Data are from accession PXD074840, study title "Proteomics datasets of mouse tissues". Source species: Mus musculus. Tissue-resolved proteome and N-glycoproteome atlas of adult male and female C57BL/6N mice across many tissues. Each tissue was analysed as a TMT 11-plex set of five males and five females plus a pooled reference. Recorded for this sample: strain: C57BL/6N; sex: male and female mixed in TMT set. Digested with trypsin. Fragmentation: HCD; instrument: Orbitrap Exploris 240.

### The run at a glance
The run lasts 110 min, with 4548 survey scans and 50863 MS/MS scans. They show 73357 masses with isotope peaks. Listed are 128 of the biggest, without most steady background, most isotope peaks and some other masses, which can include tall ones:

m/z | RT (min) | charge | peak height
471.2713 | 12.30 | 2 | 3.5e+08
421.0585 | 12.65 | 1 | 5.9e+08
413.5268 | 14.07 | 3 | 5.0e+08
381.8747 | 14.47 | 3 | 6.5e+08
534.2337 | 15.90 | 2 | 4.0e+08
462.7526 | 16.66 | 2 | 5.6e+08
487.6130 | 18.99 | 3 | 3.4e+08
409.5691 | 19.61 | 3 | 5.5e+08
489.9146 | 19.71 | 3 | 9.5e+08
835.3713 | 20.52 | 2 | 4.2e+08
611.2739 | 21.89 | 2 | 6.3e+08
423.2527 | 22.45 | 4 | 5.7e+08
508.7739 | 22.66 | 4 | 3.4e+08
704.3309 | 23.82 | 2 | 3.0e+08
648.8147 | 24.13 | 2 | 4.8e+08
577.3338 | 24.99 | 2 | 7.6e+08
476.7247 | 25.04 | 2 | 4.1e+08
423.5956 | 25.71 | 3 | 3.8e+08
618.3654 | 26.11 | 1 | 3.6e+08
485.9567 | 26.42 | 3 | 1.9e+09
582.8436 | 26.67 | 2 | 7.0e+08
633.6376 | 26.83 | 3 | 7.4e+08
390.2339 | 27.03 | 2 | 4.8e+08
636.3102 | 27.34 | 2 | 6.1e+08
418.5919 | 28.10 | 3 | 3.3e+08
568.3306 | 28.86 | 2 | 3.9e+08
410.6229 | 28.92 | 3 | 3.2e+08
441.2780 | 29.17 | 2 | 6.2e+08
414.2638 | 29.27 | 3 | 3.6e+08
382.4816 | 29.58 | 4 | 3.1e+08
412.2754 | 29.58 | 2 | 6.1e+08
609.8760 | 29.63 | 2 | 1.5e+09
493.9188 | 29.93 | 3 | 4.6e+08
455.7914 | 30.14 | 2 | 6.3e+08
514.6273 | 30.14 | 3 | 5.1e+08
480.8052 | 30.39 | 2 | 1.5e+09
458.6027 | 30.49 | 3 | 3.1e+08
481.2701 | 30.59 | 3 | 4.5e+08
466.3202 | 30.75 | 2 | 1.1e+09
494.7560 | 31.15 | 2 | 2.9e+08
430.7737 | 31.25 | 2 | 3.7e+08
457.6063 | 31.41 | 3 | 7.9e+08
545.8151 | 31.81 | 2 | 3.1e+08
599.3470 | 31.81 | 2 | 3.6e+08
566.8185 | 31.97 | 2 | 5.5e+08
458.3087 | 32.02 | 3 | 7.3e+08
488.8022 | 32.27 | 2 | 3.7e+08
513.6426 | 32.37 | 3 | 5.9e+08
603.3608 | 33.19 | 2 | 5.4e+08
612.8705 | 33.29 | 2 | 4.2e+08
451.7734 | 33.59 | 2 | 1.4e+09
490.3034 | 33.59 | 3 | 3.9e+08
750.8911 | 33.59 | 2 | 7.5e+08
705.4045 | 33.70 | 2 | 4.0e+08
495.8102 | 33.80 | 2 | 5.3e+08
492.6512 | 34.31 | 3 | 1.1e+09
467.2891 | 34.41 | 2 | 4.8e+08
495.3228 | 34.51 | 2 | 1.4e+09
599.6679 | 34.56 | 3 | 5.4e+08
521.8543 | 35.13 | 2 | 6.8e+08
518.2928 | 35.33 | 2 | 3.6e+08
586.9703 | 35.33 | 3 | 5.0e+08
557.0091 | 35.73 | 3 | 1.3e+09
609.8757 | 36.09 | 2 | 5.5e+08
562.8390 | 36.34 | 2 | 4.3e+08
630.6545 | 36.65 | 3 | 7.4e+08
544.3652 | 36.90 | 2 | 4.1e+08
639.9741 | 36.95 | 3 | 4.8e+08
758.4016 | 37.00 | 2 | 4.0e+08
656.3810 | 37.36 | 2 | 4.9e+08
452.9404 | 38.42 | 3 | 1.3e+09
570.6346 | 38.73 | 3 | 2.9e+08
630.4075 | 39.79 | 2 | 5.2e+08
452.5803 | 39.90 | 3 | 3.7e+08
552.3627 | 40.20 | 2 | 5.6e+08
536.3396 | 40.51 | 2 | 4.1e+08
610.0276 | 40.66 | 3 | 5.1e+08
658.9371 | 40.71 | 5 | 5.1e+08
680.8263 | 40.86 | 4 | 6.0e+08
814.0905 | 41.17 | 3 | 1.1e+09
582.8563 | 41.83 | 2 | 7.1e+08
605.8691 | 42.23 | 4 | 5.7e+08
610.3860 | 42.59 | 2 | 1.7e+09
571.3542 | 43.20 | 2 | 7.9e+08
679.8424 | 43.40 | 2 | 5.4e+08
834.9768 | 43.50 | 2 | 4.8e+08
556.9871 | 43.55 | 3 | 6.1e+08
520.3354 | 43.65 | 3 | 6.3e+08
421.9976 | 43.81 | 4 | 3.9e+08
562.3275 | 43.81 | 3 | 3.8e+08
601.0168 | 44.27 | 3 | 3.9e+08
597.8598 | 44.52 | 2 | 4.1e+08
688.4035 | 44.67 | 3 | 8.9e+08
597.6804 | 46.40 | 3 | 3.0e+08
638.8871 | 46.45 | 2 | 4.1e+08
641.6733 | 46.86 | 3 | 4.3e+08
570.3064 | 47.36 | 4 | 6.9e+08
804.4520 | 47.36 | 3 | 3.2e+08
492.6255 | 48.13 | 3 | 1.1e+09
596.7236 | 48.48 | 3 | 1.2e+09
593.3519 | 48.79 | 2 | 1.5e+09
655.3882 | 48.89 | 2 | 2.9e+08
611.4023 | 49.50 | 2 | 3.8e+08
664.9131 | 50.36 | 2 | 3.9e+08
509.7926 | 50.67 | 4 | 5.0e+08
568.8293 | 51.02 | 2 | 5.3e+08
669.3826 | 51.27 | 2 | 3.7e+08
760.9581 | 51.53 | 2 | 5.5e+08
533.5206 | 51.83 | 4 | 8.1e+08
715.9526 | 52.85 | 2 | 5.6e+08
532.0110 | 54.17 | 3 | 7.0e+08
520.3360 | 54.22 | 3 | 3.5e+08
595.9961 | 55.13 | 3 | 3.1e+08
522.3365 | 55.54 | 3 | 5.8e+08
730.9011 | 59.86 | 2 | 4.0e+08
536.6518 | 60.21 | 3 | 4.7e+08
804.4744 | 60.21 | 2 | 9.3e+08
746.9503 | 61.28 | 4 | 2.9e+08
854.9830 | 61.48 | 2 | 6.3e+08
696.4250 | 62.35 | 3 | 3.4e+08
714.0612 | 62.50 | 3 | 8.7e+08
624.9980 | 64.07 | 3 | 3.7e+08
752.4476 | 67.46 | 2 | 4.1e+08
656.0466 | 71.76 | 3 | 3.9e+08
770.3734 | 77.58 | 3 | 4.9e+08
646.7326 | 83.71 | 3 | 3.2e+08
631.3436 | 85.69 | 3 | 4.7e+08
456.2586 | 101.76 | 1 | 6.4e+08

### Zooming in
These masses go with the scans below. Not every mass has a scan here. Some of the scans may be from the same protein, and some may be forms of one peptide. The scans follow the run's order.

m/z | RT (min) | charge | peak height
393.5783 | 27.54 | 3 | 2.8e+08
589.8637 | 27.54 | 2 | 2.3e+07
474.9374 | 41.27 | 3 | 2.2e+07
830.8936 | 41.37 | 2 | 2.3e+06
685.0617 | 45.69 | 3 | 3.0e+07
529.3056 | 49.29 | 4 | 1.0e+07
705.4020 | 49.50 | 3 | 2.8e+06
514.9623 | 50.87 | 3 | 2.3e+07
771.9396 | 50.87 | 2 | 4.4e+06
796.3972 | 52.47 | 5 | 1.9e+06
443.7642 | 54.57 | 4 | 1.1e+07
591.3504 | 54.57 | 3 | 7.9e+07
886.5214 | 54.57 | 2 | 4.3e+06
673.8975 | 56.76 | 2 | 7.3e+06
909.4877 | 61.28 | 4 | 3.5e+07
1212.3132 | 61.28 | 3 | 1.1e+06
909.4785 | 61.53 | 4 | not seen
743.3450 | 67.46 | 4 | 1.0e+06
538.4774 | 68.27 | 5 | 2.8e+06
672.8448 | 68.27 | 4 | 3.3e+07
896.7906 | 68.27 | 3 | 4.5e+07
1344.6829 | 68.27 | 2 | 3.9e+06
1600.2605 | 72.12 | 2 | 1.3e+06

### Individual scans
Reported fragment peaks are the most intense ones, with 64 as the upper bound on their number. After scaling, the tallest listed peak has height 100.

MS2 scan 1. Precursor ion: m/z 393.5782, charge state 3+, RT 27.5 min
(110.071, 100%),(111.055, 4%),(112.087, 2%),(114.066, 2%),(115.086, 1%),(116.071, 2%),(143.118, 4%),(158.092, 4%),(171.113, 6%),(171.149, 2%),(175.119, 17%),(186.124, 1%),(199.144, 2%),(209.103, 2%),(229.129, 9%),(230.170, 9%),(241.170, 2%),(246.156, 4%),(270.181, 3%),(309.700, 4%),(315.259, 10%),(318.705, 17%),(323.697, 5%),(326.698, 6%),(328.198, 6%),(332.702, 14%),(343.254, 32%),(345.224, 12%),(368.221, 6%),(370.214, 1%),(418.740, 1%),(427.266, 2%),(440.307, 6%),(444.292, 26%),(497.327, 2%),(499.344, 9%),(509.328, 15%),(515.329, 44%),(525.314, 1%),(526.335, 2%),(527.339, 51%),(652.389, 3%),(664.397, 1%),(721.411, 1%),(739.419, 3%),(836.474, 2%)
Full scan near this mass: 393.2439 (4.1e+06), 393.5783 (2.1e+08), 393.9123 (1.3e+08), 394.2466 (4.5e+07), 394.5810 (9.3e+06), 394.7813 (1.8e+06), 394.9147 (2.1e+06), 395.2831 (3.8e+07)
Peak labels:
H immonium: 110.071
R-NH3 immonium: 112.087
internal AV-CO: 143.118
y1-NH3: 158.092
internal AV: 171.113
internal VV-CO: 171.149
y1: 175.119
internal VV: 199.144
internal HA: 209.103
y2-NH3: 229.129
intact tag: 230.170
y2: 246.156
internal AVV: 270.181
a1: 315.259
b4-H2O 2+: 323.697
y6 2+: 326.698
y3-NH3: 328.198
b4 2+: 332.702
b1: 343.254
y3: 345.224
b5 2+: 368.221
y7 2+: 370.214
y8 2+: 418.740
y4-NH3: 427.266
b2: 440.307
y4: 444.292
a3: 499.344
b3-H2O: 509.328
y5: 515.329
b3: 527.339
y6: 652.389
b4: 664.397
y7-H2O: 721.411
y7: 739.419
y8: 836.474
Likeliest peptide: (+229.16)-IPSHAVVAR
Confidence in the match: 0.99
Also possible: none
Source protein: Serotransferrin (Tf, Q921I1)

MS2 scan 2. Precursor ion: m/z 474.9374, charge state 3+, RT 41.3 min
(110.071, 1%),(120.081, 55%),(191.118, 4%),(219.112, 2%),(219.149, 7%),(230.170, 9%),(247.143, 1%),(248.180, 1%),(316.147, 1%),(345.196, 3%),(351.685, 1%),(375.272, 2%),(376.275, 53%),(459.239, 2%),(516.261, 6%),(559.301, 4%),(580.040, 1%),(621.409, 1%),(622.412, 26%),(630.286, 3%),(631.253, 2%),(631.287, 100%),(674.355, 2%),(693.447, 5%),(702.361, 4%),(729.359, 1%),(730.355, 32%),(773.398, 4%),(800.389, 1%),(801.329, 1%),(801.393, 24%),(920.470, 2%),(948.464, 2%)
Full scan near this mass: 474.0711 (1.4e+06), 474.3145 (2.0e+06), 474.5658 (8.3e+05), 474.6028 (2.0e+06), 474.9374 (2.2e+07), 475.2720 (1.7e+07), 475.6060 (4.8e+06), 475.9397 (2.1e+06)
Peak labels:
F immonium: 120.081
internal AF-CO: 191.118
internal AF: 219.112
internal FV-CO: 219.149
intact tag: 230.170
internal FV: 247.143
b1: 345.196
y1: 376.275
b3: 459.239
b4: 516.261
y3: 622.412
b5: 631.287
y4: 693.447
a6: 702.361
b6: 730.355
a7: 773.398
b7: 801.393
a8: 920.470
b8: 948.464
Likeliest peptide: (+229.16)-DGGGDVAFVK(+229.16)
Confidence in the match: 0.99
Also possible: none
Source protein: Serotransferrin (Tf, Q921I1)

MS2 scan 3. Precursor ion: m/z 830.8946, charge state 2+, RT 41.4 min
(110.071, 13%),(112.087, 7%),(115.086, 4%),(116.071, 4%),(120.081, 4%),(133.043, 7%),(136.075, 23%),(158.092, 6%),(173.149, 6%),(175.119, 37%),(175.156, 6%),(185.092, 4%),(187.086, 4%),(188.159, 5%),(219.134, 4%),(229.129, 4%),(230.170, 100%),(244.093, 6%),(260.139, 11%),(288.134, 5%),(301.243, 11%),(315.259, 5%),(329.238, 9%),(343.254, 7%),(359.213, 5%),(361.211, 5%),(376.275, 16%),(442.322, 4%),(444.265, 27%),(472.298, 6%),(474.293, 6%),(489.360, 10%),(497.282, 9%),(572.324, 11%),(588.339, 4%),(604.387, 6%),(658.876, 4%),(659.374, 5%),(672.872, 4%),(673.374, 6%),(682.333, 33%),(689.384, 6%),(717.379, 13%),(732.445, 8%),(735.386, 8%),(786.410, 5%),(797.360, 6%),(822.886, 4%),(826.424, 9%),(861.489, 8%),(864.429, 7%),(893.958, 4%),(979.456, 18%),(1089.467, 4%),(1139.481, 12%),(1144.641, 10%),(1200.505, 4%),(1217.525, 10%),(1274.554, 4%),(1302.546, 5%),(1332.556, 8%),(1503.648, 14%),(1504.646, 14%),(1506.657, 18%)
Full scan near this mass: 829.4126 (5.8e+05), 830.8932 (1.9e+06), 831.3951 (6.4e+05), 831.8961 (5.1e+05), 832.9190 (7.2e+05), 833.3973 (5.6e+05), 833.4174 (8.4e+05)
Peak labels:
R-NH3 immonium: 112.087
C(cam) immonium: 133.043
Y immonium: 136.075
y1-NH3: 158.092
y1: 175.119
y2-NH3: 229.129
intact tag: 230.170
a1: 301.243
b1: 329.238
b2: 444.265
b3: 572.324
y5: 682.333
b4-H2O: 717.379
b4: 735.386
y6: 797.360
b5: 864.429
b6: 979.456
y8: 1089.467
b7: 1139.481
y9-NH3: 1200.505
y9: 1217.525
a8: 1274.554
b8: 1302.546
y10: 1332.556
Likeliest peptide: (+229.16)-VDQYEDC(+57.02)YLAR
Confidence in the match: 0.99
Also possible: none
Source protein: Serotransferrin (Tf, Q921I1)

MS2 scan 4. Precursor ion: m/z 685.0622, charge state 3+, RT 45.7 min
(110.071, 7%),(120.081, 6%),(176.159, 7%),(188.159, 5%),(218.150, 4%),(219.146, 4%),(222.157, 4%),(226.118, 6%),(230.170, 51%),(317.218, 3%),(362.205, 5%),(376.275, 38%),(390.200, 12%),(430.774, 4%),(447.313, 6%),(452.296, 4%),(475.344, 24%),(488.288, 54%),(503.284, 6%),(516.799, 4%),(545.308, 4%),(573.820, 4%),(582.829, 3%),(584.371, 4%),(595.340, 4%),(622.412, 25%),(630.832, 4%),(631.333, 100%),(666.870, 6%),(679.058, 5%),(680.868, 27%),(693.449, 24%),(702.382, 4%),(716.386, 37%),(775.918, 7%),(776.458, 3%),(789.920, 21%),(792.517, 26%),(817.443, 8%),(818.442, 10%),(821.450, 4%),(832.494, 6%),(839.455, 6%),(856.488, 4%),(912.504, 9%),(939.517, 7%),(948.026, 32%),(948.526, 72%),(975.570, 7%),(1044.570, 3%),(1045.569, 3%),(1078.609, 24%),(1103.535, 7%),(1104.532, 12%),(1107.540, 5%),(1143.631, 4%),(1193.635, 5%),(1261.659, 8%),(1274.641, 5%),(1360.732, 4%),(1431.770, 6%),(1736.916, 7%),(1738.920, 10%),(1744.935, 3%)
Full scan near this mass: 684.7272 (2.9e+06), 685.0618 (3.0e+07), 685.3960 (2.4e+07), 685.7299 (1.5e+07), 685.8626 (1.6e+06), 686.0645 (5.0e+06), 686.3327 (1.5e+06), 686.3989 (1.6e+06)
Against scan 2, this peptide measures about 630.37 Da heavier. The peaks in common include that scan's y1, y3 and y4. Moved by the same mass: scan 2's b1 to 975.570 (b4 here), b5 to 1261.659 (b8 here), b6 to 1360.732 (b9 here), b7 to 1431.770 (b10 here).
Peak labels:
F immonium: 120.081
intact tag: 230.170
a1: 362.205
y1: 376.275
b1: 390.200
b3 2+: 430.774
y2: 475.344
b4 2+: 488.288
b2: 503.284
b5 2+: 516.799
b6 2+: 545.308
b7 2+: 573.820
y3: 622.412
b8 2+: 631.333
p-H2O 3+: 679.058
b9 2+: 680.868
y4: 693.449
b10 2+: 716.386
b11 2+: 789.920
y5: 792.517
y12 2+: 832.494
b12 2+: 839.455
b4: 975.570
y9: 1078.609
y10: 1193.635
b8: 1261.659
b9: 1360.732
b10: 1431.770
Likeliest peptide: (+229.16)-C(+57.02)LK(+229.16)DGGGDVAFVK(+229.16)
Confidence in the match: 0.99
Also possible: none
Source protein: Serotransferrin (Tf, Q921I1)

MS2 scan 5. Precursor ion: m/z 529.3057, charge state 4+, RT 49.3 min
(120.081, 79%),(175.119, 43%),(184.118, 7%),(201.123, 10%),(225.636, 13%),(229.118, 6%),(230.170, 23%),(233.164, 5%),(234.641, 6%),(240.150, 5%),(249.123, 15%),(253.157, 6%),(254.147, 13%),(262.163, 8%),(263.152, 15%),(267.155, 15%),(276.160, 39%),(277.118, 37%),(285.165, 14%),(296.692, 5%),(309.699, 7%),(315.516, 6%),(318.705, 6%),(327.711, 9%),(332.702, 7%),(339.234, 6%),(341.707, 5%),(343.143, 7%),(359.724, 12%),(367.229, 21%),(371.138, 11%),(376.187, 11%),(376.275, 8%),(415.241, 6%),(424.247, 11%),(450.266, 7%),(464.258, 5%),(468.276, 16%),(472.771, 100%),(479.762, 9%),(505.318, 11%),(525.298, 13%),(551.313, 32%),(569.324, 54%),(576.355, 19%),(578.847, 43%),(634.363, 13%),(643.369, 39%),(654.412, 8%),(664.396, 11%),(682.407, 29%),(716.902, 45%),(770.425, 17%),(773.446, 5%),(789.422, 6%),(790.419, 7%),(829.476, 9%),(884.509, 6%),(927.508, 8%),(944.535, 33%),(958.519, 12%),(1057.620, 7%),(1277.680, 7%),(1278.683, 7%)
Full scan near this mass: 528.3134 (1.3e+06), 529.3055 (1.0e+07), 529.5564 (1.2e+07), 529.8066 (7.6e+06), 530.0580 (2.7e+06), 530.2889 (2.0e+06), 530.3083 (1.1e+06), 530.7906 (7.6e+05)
Peak labels:
F immonium: 120.081
y1: 175.119
b1 2+: 184.118
internal EV-CO: 201.123
b2-H2O 2+: 225.636
internal EV: 229.118
intact tag: 230.170
b2 2+: 234.641
y4 3+: 240.150
internal FE-CO: 249.123
b3-H2O 2+: 276.160
internal FE: 277.118
b3 2+: 285.165
y6 3+: 315.516
b4-H2O 2+: 332.702
a1: 339.234
b4 2+: 341.707
y4 2+: 359.724
b1: 367.229
internal FEV: 376.187
b5 2+: 415.241
y5 2+: 424.247
b2-H2O: 450.266
y6-NH3 2+: 464.258
b2: 468.276
y6 2+: 472.771
b6 2+: 479.762
b3-H2O: 551.313
b3: 569.324
y8 2+: 578.847
b9 2+: 634.363
y9 2+: 643.369
a4: 654.412
b4-H2O: 664.396
b4: 682.407
y10 2+: 716.902
internal PEK(+229.16)AD: 770.425
y11 2+: 773.446
b5: 829.476
y6-NH3: 927.508
y6: 944.535
b6: 958.519
y7: 1057.620
Likeliest peptide: (+229.16)-HTTIFEVLPEK(+229.16)ADR
Confidence in the match: 0.99
Also possible: none
Source protein: Serotransferrin (Tf, Q921I1)

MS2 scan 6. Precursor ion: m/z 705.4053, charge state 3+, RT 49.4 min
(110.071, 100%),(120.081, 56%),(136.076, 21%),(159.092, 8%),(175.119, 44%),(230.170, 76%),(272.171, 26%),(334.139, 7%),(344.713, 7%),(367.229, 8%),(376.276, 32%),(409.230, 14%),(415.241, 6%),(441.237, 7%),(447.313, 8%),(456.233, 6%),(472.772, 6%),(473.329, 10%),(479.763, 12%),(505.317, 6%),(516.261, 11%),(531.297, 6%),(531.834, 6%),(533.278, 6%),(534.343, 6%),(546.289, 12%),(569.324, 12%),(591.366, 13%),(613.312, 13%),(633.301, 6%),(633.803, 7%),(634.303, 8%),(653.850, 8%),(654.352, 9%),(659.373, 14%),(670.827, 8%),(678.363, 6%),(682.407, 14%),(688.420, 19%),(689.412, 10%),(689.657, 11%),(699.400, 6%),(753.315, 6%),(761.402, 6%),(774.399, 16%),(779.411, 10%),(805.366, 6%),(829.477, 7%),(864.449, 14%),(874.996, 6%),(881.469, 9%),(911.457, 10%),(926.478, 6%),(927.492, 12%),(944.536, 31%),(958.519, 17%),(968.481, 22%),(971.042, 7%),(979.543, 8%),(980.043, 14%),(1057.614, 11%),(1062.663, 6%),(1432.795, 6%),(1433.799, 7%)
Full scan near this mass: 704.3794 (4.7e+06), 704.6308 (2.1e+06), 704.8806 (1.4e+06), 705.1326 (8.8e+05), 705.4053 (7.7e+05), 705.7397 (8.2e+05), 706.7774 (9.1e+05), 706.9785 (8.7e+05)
Same neutral mass as scan 5, in a different charge state and at about the same time. The peaks in common include that scan's b5, b5 2+, b6, b6 2+, y1, y6, y6 2+ and y7.
Peak labels:
H immonium: 110.071
F immonium: 120.081
y1: 175.119
intact tag: 230.170
b1: 367.229
b5 2+: 415.241
y6 2+: 472.772
b6 2+: 479.763
b3: 569.324
b4: 682.407
p-H2O 3+: 699.400
b5: 829.477
y6: 944.536
b6: 958.519
y7: 1057.614
y10: 1432.795
y10 13C: 1433.799
Likeliest peptide: (+229.16)-HTTIFEVLPEK(+229.16)ADR
Confidence in the match: 0.99
Also possible: none
Source protein: Serotransferrin (Tf, Q921I1)

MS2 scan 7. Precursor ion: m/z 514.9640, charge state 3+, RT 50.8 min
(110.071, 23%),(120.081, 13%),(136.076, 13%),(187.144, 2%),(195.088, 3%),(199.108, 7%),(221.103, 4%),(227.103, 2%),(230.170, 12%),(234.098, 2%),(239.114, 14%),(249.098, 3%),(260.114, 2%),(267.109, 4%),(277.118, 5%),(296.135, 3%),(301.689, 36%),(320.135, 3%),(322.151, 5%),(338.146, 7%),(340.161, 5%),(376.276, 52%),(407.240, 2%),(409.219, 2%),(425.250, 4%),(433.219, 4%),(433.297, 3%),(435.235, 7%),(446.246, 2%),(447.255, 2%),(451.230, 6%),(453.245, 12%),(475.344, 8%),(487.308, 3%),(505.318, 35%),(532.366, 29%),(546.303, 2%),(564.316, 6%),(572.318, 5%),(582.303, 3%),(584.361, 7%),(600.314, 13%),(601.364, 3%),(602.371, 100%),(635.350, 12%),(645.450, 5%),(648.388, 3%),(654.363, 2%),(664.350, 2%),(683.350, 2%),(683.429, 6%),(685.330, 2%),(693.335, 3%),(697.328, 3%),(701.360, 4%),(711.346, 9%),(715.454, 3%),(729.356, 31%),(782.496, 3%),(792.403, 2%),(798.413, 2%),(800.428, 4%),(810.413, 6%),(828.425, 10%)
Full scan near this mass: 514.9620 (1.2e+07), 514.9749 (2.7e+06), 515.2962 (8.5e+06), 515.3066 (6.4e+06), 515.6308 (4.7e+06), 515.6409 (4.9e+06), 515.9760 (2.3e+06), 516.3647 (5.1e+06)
Peak labels:
H immonium: 110.071
F immonium: 120.081
internal PE-CO: 199.108
b2-H2O: 221.103
internal PE: 227.103
intact tag: 230.170
b2: 239.114
internal FE: 277.118
y3 2+: 301.689
b3-H2O: 322.151
b3: 340.161
y1: 376.276
a4: 425.250
b4-H2O: 435.235
b4: 453.245
y2-H2O: 487.308
y2: 505.318
a5: 572.318
b5-H2O: 582.303
y3-H2O: 584.361
b5: 600.314
y3: 602.371
a6: 701.360
b6-H2O: 711.346
y4: 715.454
b6: 729.356
a7: 800.428
b7-H2O: 810.413
b7: 828.425
Likeliest peptide: HTTIFEVLPEK(+229.16)
Confidence in the match: 0.99
Also possible: none
Source protein: Serotransferrin (Tf, Q921I1)

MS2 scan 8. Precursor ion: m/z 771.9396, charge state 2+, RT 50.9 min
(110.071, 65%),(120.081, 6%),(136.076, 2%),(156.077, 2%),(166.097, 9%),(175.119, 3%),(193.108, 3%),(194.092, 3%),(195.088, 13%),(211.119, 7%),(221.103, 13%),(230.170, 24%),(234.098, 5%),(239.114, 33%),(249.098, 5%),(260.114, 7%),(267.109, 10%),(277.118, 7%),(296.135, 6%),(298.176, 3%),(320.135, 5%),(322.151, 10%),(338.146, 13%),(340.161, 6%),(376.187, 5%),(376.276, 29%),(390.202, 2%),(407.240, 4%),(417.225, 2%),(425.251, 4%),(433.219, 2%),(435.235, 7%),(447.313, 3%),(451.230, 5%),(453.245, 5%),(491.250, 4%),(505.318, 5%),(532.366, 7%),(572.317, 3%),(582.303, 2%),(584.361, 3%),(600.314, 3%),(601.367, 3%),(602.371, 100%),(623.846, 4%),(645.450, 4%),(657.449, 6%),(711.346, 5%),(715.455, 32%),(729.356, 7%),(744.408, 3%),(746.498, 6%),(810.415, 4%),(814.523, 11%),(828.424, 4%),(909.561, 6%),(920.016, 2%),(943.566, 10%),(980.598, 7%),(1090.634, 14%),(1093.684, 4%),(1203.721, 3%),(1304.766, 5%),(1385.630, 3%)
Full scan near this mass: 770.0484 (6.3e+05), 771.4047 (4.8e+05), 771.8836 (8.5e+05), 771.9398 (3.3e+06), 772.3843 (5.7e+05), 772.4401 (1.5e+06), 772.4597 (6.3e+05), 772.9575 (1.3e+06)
The same neutral mass as scan 7, at another charge and at about the same time. Shared peaks include that scan's b4, b5, b6, b7, y1, y2, y3 and y4.
Peak labels:
H immonium: 110.071
F immonium: 120.081
a2: 211.119
b2-H2O: 221.103
intact tag: 230.170
b2: 239.114
internal FE: 277.118
b3-H2O: 322.151
b3: 340.161
internal FEV: 376.187
y1: 376.276
internal IFE: 390.202
a4: 425.251
b4-H2O: 435.235
b4: 453.245
internal TIFE: 491.250
y2: 505.318
a5: 572.317
b5-H2O: 582.303
y3-H2O: 584.361
b5: 600.314
y3: 602.371
b6-H2O: 711.346
y4: 715.455
b6: 729.356
b7-H2O: 810.415
y5: 814.523
b7: 828.424
y6: 943.566
y7: 1090.634
y8: 1203.721
y9: 1304.766
Likeliest peptide: HTTIFEVLPEK(+229.16)
Confidence in the match: 0.99
Also possible: none
Source protein: Serotransferrin (Tf, Q921I1)

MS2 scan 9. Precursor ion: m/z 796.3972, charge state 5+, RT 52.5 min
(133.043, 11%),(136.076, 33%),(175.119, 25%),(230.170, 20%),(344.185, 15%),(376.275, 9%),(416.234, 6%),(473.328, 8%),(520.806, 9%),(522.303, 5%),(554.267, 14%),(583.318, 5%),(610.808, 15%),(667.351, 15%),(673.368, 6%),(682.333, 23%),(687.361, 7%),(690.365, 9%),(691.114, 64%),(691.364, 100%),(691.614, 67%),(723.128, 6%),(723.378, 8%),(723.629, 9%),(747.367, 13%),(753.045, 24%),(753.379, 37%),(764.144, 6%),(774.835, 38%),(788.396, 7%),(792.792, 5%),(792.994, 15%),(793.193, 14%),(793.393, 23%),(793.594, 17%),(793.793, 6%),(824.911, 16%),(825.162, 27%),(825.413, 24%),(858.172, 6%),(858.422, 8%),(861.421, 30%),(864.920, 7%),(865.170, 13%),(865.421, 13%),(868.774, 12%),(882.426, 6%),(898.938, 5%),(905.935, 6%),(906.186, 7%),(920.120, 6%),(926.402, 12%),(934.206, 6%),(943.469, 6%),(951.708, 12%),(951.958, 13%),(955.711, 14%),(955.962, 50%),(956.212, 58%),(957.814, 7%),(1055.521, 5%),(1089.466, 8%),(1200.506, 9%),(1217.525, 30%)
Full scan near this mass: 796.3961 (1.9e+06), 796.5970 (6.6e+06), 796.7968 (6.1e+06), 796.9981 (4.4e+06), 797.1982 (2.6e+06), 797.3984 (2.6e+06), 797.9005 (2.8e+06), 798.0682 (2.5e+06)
Compared with scan 3, the neutral mass is about 2317.17 Da heavier. Shared peaks include scan 3's y1, y5, y8 and y9.
Peak labels:
C(cam) immonium: 133.043
Y immonium: 136.076
y1: 175.119
intact tag: 230.170
b4 2+: 344.185
b2: 416.234
y4: 522.303
b7 2+: 554.267
b8 2+: 610.808
b9 2+: 667.351
y5: 682.333
b4: 687.361
b10 2+: 747.367
y16 3+: 753.045
y16 3+ 13C: 753.379
p-H2O 5+: 792.792
p-NH3 5+: 792.994
p-NH3 5+ 13C: 793.193
p-NH3 5+ 13C2: 793.393
p-NH3 5+ 13C3: 793.594
b12 2+: 861.421
y19 3+: 882.426
y20 3+: 920.120
y7: 926.402
y13 2+: 943.469
y21 3+: 957.814
y8: 1089.466
y9-NH3: 1200.506
y9: 1217.525
Likeliest peptide: (+229.16)-ADRDQYELLC(+57.02)LDNTRK(+229.16)PVDQYEDC(+57.02)YLAR
Confidence in the match: 0.99
Also possible: none
Source protein: Serotransferrin (Tf, Q921I1)

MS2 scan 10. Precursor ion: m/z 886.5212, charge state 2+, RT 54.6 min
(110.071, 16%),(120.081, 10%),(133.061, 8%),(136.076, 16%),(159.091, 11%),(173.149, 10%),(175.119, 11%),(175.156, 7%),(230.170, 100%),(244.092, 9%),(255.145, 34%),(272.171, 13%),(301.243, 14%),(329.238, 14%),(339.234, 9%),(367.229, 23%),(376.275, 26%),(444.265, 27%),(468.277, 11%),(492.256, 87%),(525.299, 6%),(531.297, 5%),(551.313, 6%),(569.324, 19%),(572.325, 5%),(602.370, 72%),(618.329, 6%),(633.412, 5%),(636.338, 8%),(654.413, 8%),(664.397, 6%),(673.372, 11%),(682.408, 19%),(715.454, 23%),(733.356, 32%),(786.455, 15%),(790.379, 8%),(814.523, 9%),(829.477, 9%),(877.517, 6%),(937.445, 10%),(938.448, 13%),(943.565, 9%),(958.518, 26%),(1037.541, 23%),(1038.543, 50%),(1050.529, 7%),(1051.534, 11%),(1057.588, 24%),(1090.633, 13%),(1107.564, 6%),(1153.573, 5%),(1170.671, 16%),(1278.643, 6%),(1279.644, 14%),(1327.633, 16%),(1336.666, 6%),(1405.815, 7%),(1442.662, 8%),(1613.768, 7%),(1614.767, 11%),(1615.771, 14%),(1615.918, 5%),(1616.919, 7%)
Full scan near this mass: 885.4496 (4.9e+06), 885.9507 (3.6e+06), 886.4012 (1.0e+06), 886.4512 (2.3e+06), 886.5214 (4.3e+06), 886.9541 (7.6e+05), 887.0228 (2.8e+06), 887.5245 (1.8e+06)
Relative to scan 7, this peptide measures about 229.16 Da heavier. Recurring here: that scan's y1, y3 and y4. Shifted by that mass: that scan's b2 to 468.277, b3 to 569.324, b4 to 682.408, b5 to 829.477, b6 to 958.518.
Peak labels:
H immonium: 110.071
F immonium: 120.081
intact tag: 230.170
a1: 339.234
b1: 367.229
y1: 376.275
b2: 468.277
b3-H2O: 551.313
b3: 569.324
y3: 602.370
a4: 654.413
b4-H2O: 664.397
b4: 682.408
y4: 715.454
y5: 814.523
b5: 829.477
p-H2O 2+: 877.517
y6: 943.565
b6: 958.518
b7: 1057.588
y7: 1090.633
b8: 1170.671
y10: 1405.815
Likeliest peptide: (+229.16)-HTTIFEVLPEK(+229.16)
Confidence in the match: 0.99
Also possible: none
Source protein: Serotransferrin (Tf, Q921I1)

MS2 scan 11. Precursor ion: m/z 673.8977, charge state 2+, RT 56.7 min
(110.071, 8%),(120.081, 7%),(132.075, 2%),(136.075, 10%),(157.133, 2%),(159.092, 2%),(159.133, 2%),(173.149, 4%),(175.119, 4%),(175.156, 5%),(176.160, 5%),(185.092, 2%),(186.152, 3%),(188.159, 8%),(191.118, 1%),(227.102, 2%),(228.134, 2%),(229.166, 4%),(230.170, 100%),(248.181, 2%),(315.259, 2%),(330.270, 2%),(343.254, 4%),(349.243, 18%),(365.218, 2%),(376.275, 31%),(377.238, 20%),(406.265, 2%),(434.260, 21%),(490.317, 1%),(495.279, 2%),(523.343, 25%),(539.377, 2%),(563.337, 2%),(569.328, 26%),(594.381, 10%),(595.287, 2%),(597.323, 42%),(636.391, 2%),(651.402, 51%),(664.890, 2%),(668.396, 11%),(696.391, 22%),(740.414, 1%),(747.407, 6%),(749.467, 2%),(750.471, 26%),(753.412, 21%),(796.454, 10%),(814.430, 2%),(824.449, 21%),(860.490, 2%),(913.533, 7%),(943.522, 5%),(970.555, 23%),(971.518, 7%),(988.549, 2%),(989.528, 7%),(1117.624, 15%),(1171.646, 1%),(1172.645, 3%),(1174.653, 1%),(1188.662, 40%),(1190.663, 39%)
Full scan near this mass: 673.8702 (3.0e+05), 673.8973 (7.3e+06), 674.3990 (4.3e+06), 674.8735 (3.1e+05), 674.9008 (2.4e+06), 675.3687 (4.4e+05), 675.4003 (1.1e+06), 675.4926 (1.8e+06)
Peak labels:
F immonium: 120.081
Y immonium: 136.075
internal VGA: 228.134
intact tag: 230.170
a1: 349.243
y1: 376.275
b1: 377.238
a2: 406.265
b2: 434.260
y2: 523.343
a3: 569.328
y3: 594.381
b3: 597.323
y4: 651.402
p-H2O 2+: 664.890
a4: 668.396
b4: 696.391
y5: 750.471
b5: 753.412
a6: 796.454
b6: 824.449
y6: 913.533
a7: 943.522
y7: 970.555
b7: 971.518
Likeliest peptide: (+229.16)-FGYVGAFK(+229.16)
Confidence in the match: 0.99
Also possible: none
Source protein: Serotransferrin (Tf, Q921I1)

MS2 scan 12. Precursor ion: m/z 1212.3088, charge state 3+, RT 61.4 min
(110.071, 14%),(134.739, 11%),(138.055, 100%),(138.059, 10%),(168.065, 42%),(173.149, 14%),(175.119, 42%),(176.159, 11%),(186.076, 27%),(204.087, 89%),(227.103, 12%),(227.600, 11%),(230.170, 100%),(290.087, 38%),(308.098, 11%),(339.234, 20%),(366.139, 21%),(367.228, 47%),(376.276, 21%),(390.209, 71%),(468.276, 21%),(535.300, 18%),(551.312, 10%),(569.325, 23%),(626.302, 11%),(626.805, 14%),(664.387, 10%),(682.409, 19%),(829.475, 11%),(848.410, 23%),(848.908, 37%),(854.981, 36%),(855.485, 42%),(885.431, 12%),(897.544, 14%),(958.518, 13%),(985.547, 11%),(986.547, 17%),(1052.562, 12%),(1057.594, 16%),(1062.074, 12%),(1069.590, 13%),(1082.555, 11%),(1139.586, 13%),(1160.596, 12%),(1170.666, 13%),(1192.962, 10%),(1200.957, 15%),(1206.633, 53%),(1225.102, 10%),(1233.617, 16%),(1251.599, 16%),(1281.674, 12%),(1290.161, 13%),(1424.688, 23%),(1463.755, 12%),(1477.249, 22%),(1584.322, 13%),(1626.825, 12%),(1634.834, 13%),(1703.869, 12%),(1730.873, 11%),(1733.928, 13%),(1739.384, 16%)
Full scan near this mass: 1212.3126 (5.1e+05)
Against scan 6, the neutral mass is about 1520.71 Da heavier. Shared peaks include scan 6's b1, b3, b4, b5, b6 and y1.
Peak labels:
H immonium: 110.071
y1: 175.119
intact tag: 230.170
a1: 339.234
b1: 367.228
y3: 390.209
b2: 468.276
b3-H2O: 551.312
b3: 569.325
b4: 682.409
b5: 829.475
y13 2+: 848.410
y13 2+ 13C: 848.908
b6: 958.518
b7: 1057.594
b8: 1170.666
p-NH3 3+: 1206.633
y11: 1424.688
y22 2+: 1477.249
y24 2+: 1584.322
y25 2+: 1634.834
Likeliest peptide: (+229.16)-HTTIFEVLPEK(+229.16)ADRDQYELLC(+57.02)LDNTR
Confidence in the match: 0.90
Also possible: none
Source protein: Serotransferrin (Tf, Q921I1)

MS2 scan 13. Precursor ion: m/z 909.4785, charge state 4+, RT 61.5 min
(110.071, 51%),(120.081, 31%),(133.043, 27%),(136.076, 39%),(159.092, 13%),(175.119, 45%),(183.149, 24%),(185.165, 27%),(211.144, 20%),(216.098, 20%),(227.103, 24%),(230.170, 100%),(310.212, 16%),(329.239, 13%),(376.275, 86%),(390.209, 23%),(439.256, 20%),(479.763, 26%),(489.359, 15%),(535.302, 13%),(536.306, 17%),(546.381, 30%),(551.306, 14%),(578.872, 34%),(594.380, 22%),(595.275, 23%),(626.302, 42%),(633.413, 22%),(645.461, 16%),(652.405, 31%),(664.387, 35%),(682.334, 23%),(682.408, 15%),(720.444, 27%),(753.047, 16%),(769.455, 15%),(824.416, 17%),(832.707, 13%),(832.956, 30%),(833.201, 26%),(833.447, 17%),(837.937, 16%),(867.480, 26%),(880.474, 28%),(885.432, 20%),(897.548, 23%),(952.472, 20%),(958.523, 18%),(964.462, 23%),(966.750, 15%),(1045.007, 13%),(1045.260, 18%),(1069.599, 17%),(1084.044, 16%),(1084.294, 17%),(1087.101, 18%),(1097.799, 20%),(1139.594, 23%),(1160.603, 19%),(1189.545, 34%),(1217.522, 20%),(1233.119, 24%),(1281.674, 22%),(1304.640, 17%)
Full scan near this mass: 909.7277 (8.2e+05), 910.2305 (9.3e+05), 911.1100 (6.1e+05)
The same neutral mass as scan 12, in a different charge state and at about the same time. Shared peaks include that scan's b4, b6, y1 and y3.
Peak labels:
H immonium: 110.071
F immonium: 120.081
C(cam) immonium: 133.043
Y immonium: 136.076
y1: 175.119
intact tag: 230.170
internal VLP: 310.212
y3: 390.209
internal EVLP: 439.256
b6 2+: 479.763
b4: 682.408
b6: 958.523
y18 2+: 1233.119
Likeliest peptide: (+229.16)-HTTIFEVLPEK(+229.16)ADRDQYELLC(+57.02)LDNTR
Confidence in the match: 0.60
Also possible: none
Source protein: Serotransferrin (Tf, Q921I1), if the peptide is right

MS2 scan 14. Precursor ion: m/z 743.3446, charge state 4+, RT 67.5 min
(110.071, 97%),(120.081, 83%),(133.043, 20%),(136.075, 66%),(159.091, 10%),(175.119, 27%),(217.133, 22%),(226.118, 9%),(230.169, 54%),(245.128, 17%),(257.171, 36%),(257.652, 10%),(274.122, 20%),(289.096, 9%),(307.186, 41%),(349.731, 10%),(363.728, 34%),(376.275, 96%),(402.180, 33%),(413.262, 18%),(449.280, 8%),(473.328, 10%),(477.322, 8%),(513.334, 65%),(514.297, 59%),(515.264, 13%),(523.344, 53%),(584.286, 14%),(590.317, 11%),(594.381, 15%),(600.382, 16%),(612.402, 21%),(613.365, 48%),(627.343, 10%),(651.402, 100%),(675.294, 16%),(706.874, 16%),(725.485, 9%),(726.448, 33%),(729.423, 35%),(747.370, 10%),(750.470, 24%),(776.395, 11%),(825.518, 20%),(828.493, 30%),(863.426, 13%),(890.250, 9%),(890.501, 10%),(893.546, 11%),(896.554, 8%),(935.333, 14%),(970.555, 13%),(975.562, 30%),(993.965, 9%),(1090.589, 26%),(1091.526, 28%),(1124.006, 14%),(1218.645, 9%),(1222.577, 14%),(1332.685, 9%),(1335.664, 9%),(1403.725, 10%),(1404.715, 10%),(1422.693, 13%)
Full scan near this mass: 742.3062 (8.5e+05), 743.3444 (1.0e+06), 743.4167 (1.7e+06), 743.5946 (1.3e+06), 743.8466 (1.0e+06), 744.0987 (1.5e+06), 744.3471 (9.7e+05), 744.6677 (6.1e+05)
Relative to scan 11, the neutral mass is about 1623.57 Da heavier. Recurring here: scan 11's y1, y2, y3, y4, y5 and y7.
Peak labels:
F immonium: 120.081
C(cam) immonium: 133.043
Y immonium: 136.075
intact tag: 230.169
b2: 274.122
y1: 376.275
b3: 402.180
b4: 515.264
y2: 523.344
y3: 594.381
y4: 651.402
b5: 675.294
y5: 750.470
y7: 970.555
Likeliest peptide: LC(+57.02)QLC(+57.02)PGC(+57.02)GC(+57.02)SSTQPFFGYVGAFK(+229.16)
Confidence in the match: 0.90
Also possible: none
Source protein: Serotransferrin (Tf, Q921I1)

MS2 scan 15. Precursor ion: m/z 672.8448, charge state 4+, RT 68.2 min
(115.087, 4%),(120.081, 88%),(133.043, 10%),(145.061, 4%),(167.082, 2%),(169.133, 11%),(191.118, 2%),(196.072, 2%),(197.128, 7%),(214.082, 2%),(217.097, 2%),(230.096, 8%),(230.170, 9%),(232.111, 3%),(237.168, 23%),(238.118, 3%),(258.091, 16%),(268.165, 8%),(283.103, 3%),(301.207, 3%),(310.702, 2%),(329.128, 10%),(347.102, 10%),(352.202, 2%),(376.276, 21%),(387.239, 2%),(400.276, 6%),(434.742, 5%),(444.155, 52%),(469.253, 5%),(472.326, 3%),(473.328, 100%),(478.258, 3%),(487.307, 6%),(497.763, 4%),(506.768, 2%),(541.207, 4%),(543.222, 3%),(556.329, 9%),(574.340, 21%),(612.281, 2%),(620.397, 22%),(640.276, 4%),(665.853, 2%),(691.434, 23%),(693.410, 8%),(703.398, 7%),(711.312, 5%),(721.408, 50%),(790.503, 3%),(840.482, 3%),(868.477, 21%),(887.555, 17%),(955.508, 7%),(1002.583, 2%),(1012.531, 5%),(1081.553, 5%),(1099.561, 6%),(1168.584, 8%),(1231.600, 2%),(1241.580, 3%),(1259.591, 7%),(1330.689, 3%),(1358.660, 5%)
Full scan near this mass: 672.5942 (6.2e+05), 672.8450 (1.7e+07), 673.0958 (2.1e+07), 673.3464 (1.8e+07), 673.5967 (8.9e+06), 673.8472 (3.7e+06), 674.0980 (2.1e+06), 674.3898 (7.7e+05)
Peak labels:
F immonium: 120.081
C(cam) immonium: 133.043
internal SG: 145.061
internal VP-CO: 169.133
internal VP: 197.128
internal PC(+57.02)-CO: 230.096
intact tag: 230.170
y2 2+: 237.168
internal PC(+57.02): 258.091
internal PVA: 268.165
b1: 301.207
y3 2+: 310.702
internal PC(+57.02)A: 329.128
internal C(+57.02)AD: 347.102
y1: 376.276
y5-NH3 2+: 387.239
b2: 400.276
internal PC(+57.02)AD: 444.155
y2: 473.328
b3: 487.307
internal PC(+57.02)ADP: 541.207
b4-H2O: 556.329
b4: 574.340
y3: 620.397
internal PC(+57.02)ADPV: 640.276
y10 2+: 665.853
y4: 691.434
a5: 693.410
b5-H2O: 703.398
b5: 721.408
y5: 790.503
a6: 840.482
b6: 868.477
y6: 887.555
b7: 955.508
y7: 1002.583
b8: 1012.531
b9-H2O: 1081.553
b9: 1099.561
a10: 1231.600
b10-H2O: 1241.580
b10: 1259.591
b11: 1358.660
Likeliest peptide: (+229.16)-AVSSFFSGSC(+57.02)VPC(+57.02)ADPVAFPK(+229.16)
Confidence in the match: 0.99
Also possible: none
Source protein: Serotransferrin (Tf, Q921I1)

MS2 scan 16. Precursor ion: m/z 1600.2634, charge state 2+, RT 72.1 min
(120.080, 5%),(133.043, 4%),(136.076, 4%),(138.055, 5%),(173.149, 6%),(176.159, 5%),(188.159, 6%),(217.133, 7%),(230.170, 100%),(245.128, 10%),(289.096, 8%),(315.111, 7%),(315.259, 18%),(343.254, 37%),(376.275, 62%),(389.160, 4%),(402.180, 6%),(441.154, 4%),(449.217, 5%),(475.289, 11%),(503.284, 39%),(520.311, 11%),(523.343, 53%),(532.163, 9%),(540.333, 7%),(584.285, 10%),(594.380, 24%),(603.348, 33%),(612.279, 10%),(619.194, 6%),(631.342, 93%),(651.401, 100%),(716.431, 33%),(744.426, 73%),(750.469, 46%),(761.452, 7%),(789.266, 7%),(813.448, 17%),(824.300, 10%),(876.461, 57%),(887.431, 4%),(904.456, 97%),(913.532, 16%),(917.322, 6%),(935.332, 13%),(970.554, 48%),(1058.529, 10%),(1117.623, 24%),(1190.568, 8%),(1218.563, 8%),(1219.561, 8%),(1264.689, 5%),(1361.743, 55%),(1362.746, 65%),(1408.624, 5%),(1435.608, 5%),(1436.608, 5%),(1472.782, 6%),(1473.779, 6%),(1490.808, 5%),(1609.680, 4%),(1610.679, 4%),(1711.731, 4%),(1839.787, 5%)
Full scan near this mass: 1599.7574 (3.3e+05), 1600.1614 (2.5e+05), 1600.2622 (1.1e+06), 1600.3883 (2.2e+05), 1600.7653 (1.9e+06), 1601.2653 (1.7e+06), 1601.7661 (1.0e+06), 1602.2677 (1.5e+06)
Against scan 14, this peptide measures about 229.16 Da heavier. Shared peaks include scan 14's y1, y2, y3, y4, y5 and y7. Moved by the same mass: that scan's b2 to 503.284, b3 to 631.342, b4 to 744.426, b5 to 904.456.
Peak labels:
F immonium: 120.080
C(cam) immonium: 133.043
Y immonium: 136.076
internal PF-CO: 217.133
intact tag: 230.170
internal PF: 245.128
internal C(+57.02)Q: 289.096
internal C(+57.02)PG: 315.111
a1: 315.259
b1: 343.254
y1: 376.275
internal C(+57.02)QL: 402.180
internal PFFG: 449.217
a2: 475.289
b2: 503.284
y2: 523.343
internal PGC(+57.02)GC(+57.02): 532.163
y3: 594.380
a3: 603.348
internal PFFGY: 612.279
internal PGC(+57.02)GC(+57.02)S: 619.194
b3: 631.342
y4: 651.401
a4: 716.431
b4: 744.426
y5: 750.469
a5: 876.461
b5-NH3: 887.431
b5: 904.456
y6: 913.532
y7: 970.554
b7: 1058.529
y8: 1117.623
a8: 1190.568
b8: 1218.563
b8 13C: 1219.561
y9: 1264.689
y10: 1361.743
y10 13C: 1362.746
b10: 1435.608
b10 13C: 1436.608
y11-NH3: 1472.782
y11-NH3 13C: 1473.779
b12: 1609.680
b12 13C: 1610.679
Likeliest peptide: (+229.16)-LC(+57.02)QLC(+57.02)PGC(+57.02)GC(+57.02)SSTQPFFGYVGAFK(+229.16)
Confidence in the match: 0.99
Also possible: none
Source protein: Serotransferrin (Tf, Q921I1)

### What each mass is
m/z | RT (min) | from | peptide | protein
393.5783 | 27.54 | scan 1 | (+229.16)-IPSHAVVAR | Tf
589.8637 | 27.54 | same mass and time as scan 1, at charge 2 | (+229.16)-IPSHAVVAR | Tf
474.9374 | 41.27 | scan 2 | (+229.16)-DGGGDVAFVK(+229.16) | Tf
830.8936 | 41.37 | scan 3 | (+229.16)-VDQYEDC(+57.02)YLAR | Tf
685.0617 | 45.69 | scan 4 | (+229.16)-C(+57.02)LK(+229.16)DGGGDVAFVK(+229.16) | Tf
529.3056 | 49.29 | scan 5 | (+229.16)-HTTIFEVLPEK(+229.16)ADR | Tf
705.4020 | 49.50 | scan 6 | (+229.16)-HTTIFEVLPEK(+229.16)ADR | Tf
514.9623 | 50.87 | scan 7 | HTTIFEVLPEK(+229.16) | Tf
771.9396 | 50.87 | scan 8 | HTTIFEVLPEK(+229.16) | Tf
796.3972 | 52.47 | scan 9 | (+229.16)-ADRDQYELLC(+57.02)LDNTRK(+229.16)PVDQYEDC(+57.02)YLAR | Tf
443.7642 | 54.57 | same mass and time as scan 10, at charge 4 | (+229.16)-HTTIFEVLPEK(+229.16) | Tf
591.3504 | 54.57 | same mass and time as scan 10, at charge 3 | (+229.16)-HTTIFEVLPEK(+229.16) | Tf
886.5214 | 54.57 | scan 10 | (+229.16)-HTTIFEVLPEK(+229.16) | Tf
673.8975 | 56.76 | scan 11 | (+229.16)-FGYVGAFK(+229.16) | Tf
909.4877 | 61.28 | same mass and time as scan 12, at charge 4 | (+229.16)-HTTIFEVLPEK(+229.16)ADRDQYELLC(+57.02)LDNTR | Tf
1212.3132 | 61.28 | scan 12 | (+229.16)-HTTIFEVLPEK(+229.16)ADRDQYELLC(+57.02)LDNTR | Tf
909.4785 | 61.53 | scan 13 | (+229.16)-HTTIFEVLPEK(+229.16)ADRDQYELLC(+57.02)LDNTR (uncertain) | Tf, if the peptide is right
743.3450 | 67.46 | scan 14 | LC(+57.02)QLC(+57.02)PGC(+57.02)GC(+57.02)SSTQPFFGYVGAFK(+229.16) | Tf
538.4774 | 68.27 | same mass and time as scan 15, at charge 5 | (+229.16)-AVSSFFSGSC(+57.02)VPC(+57.02)ADPVAFPK(+229.16) | Tf
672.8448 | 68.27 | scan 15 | (+229.16)-AVSSFFSGSC(+57.02)VPC(+57.02)ADPVAFPK(+229.16) | Tf
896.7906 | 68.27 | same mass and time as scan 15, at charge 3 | (+229.16)-AVSSFFSGSC(+57.02)VPC(+57.02)ADPVAFPK(+229.16) | Tf
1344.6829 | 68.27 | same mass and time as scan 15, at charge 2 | (+229.16)-AVSSFFSGSC(+57.02)VPC(+57.02)ADPVAFPK(+229.16) | Tf
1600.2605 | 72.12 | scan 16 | (+229.16)-LC(+57.02)QLC(+57.02)PGC(+57.02)GC(+57.02)SSTQPFFGYVGAFK(+229.16) | Tf

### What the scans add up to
- Scans 1, 2, 3, 4, 5, 6, 7, 8, 9, 10, 11, 12, 14, 15 and 16: 11 peptides of Serotransferrin (Tf, Q921I1). These scans cover residues 168-273 of its 697 residues. Scan 13 may belong here too.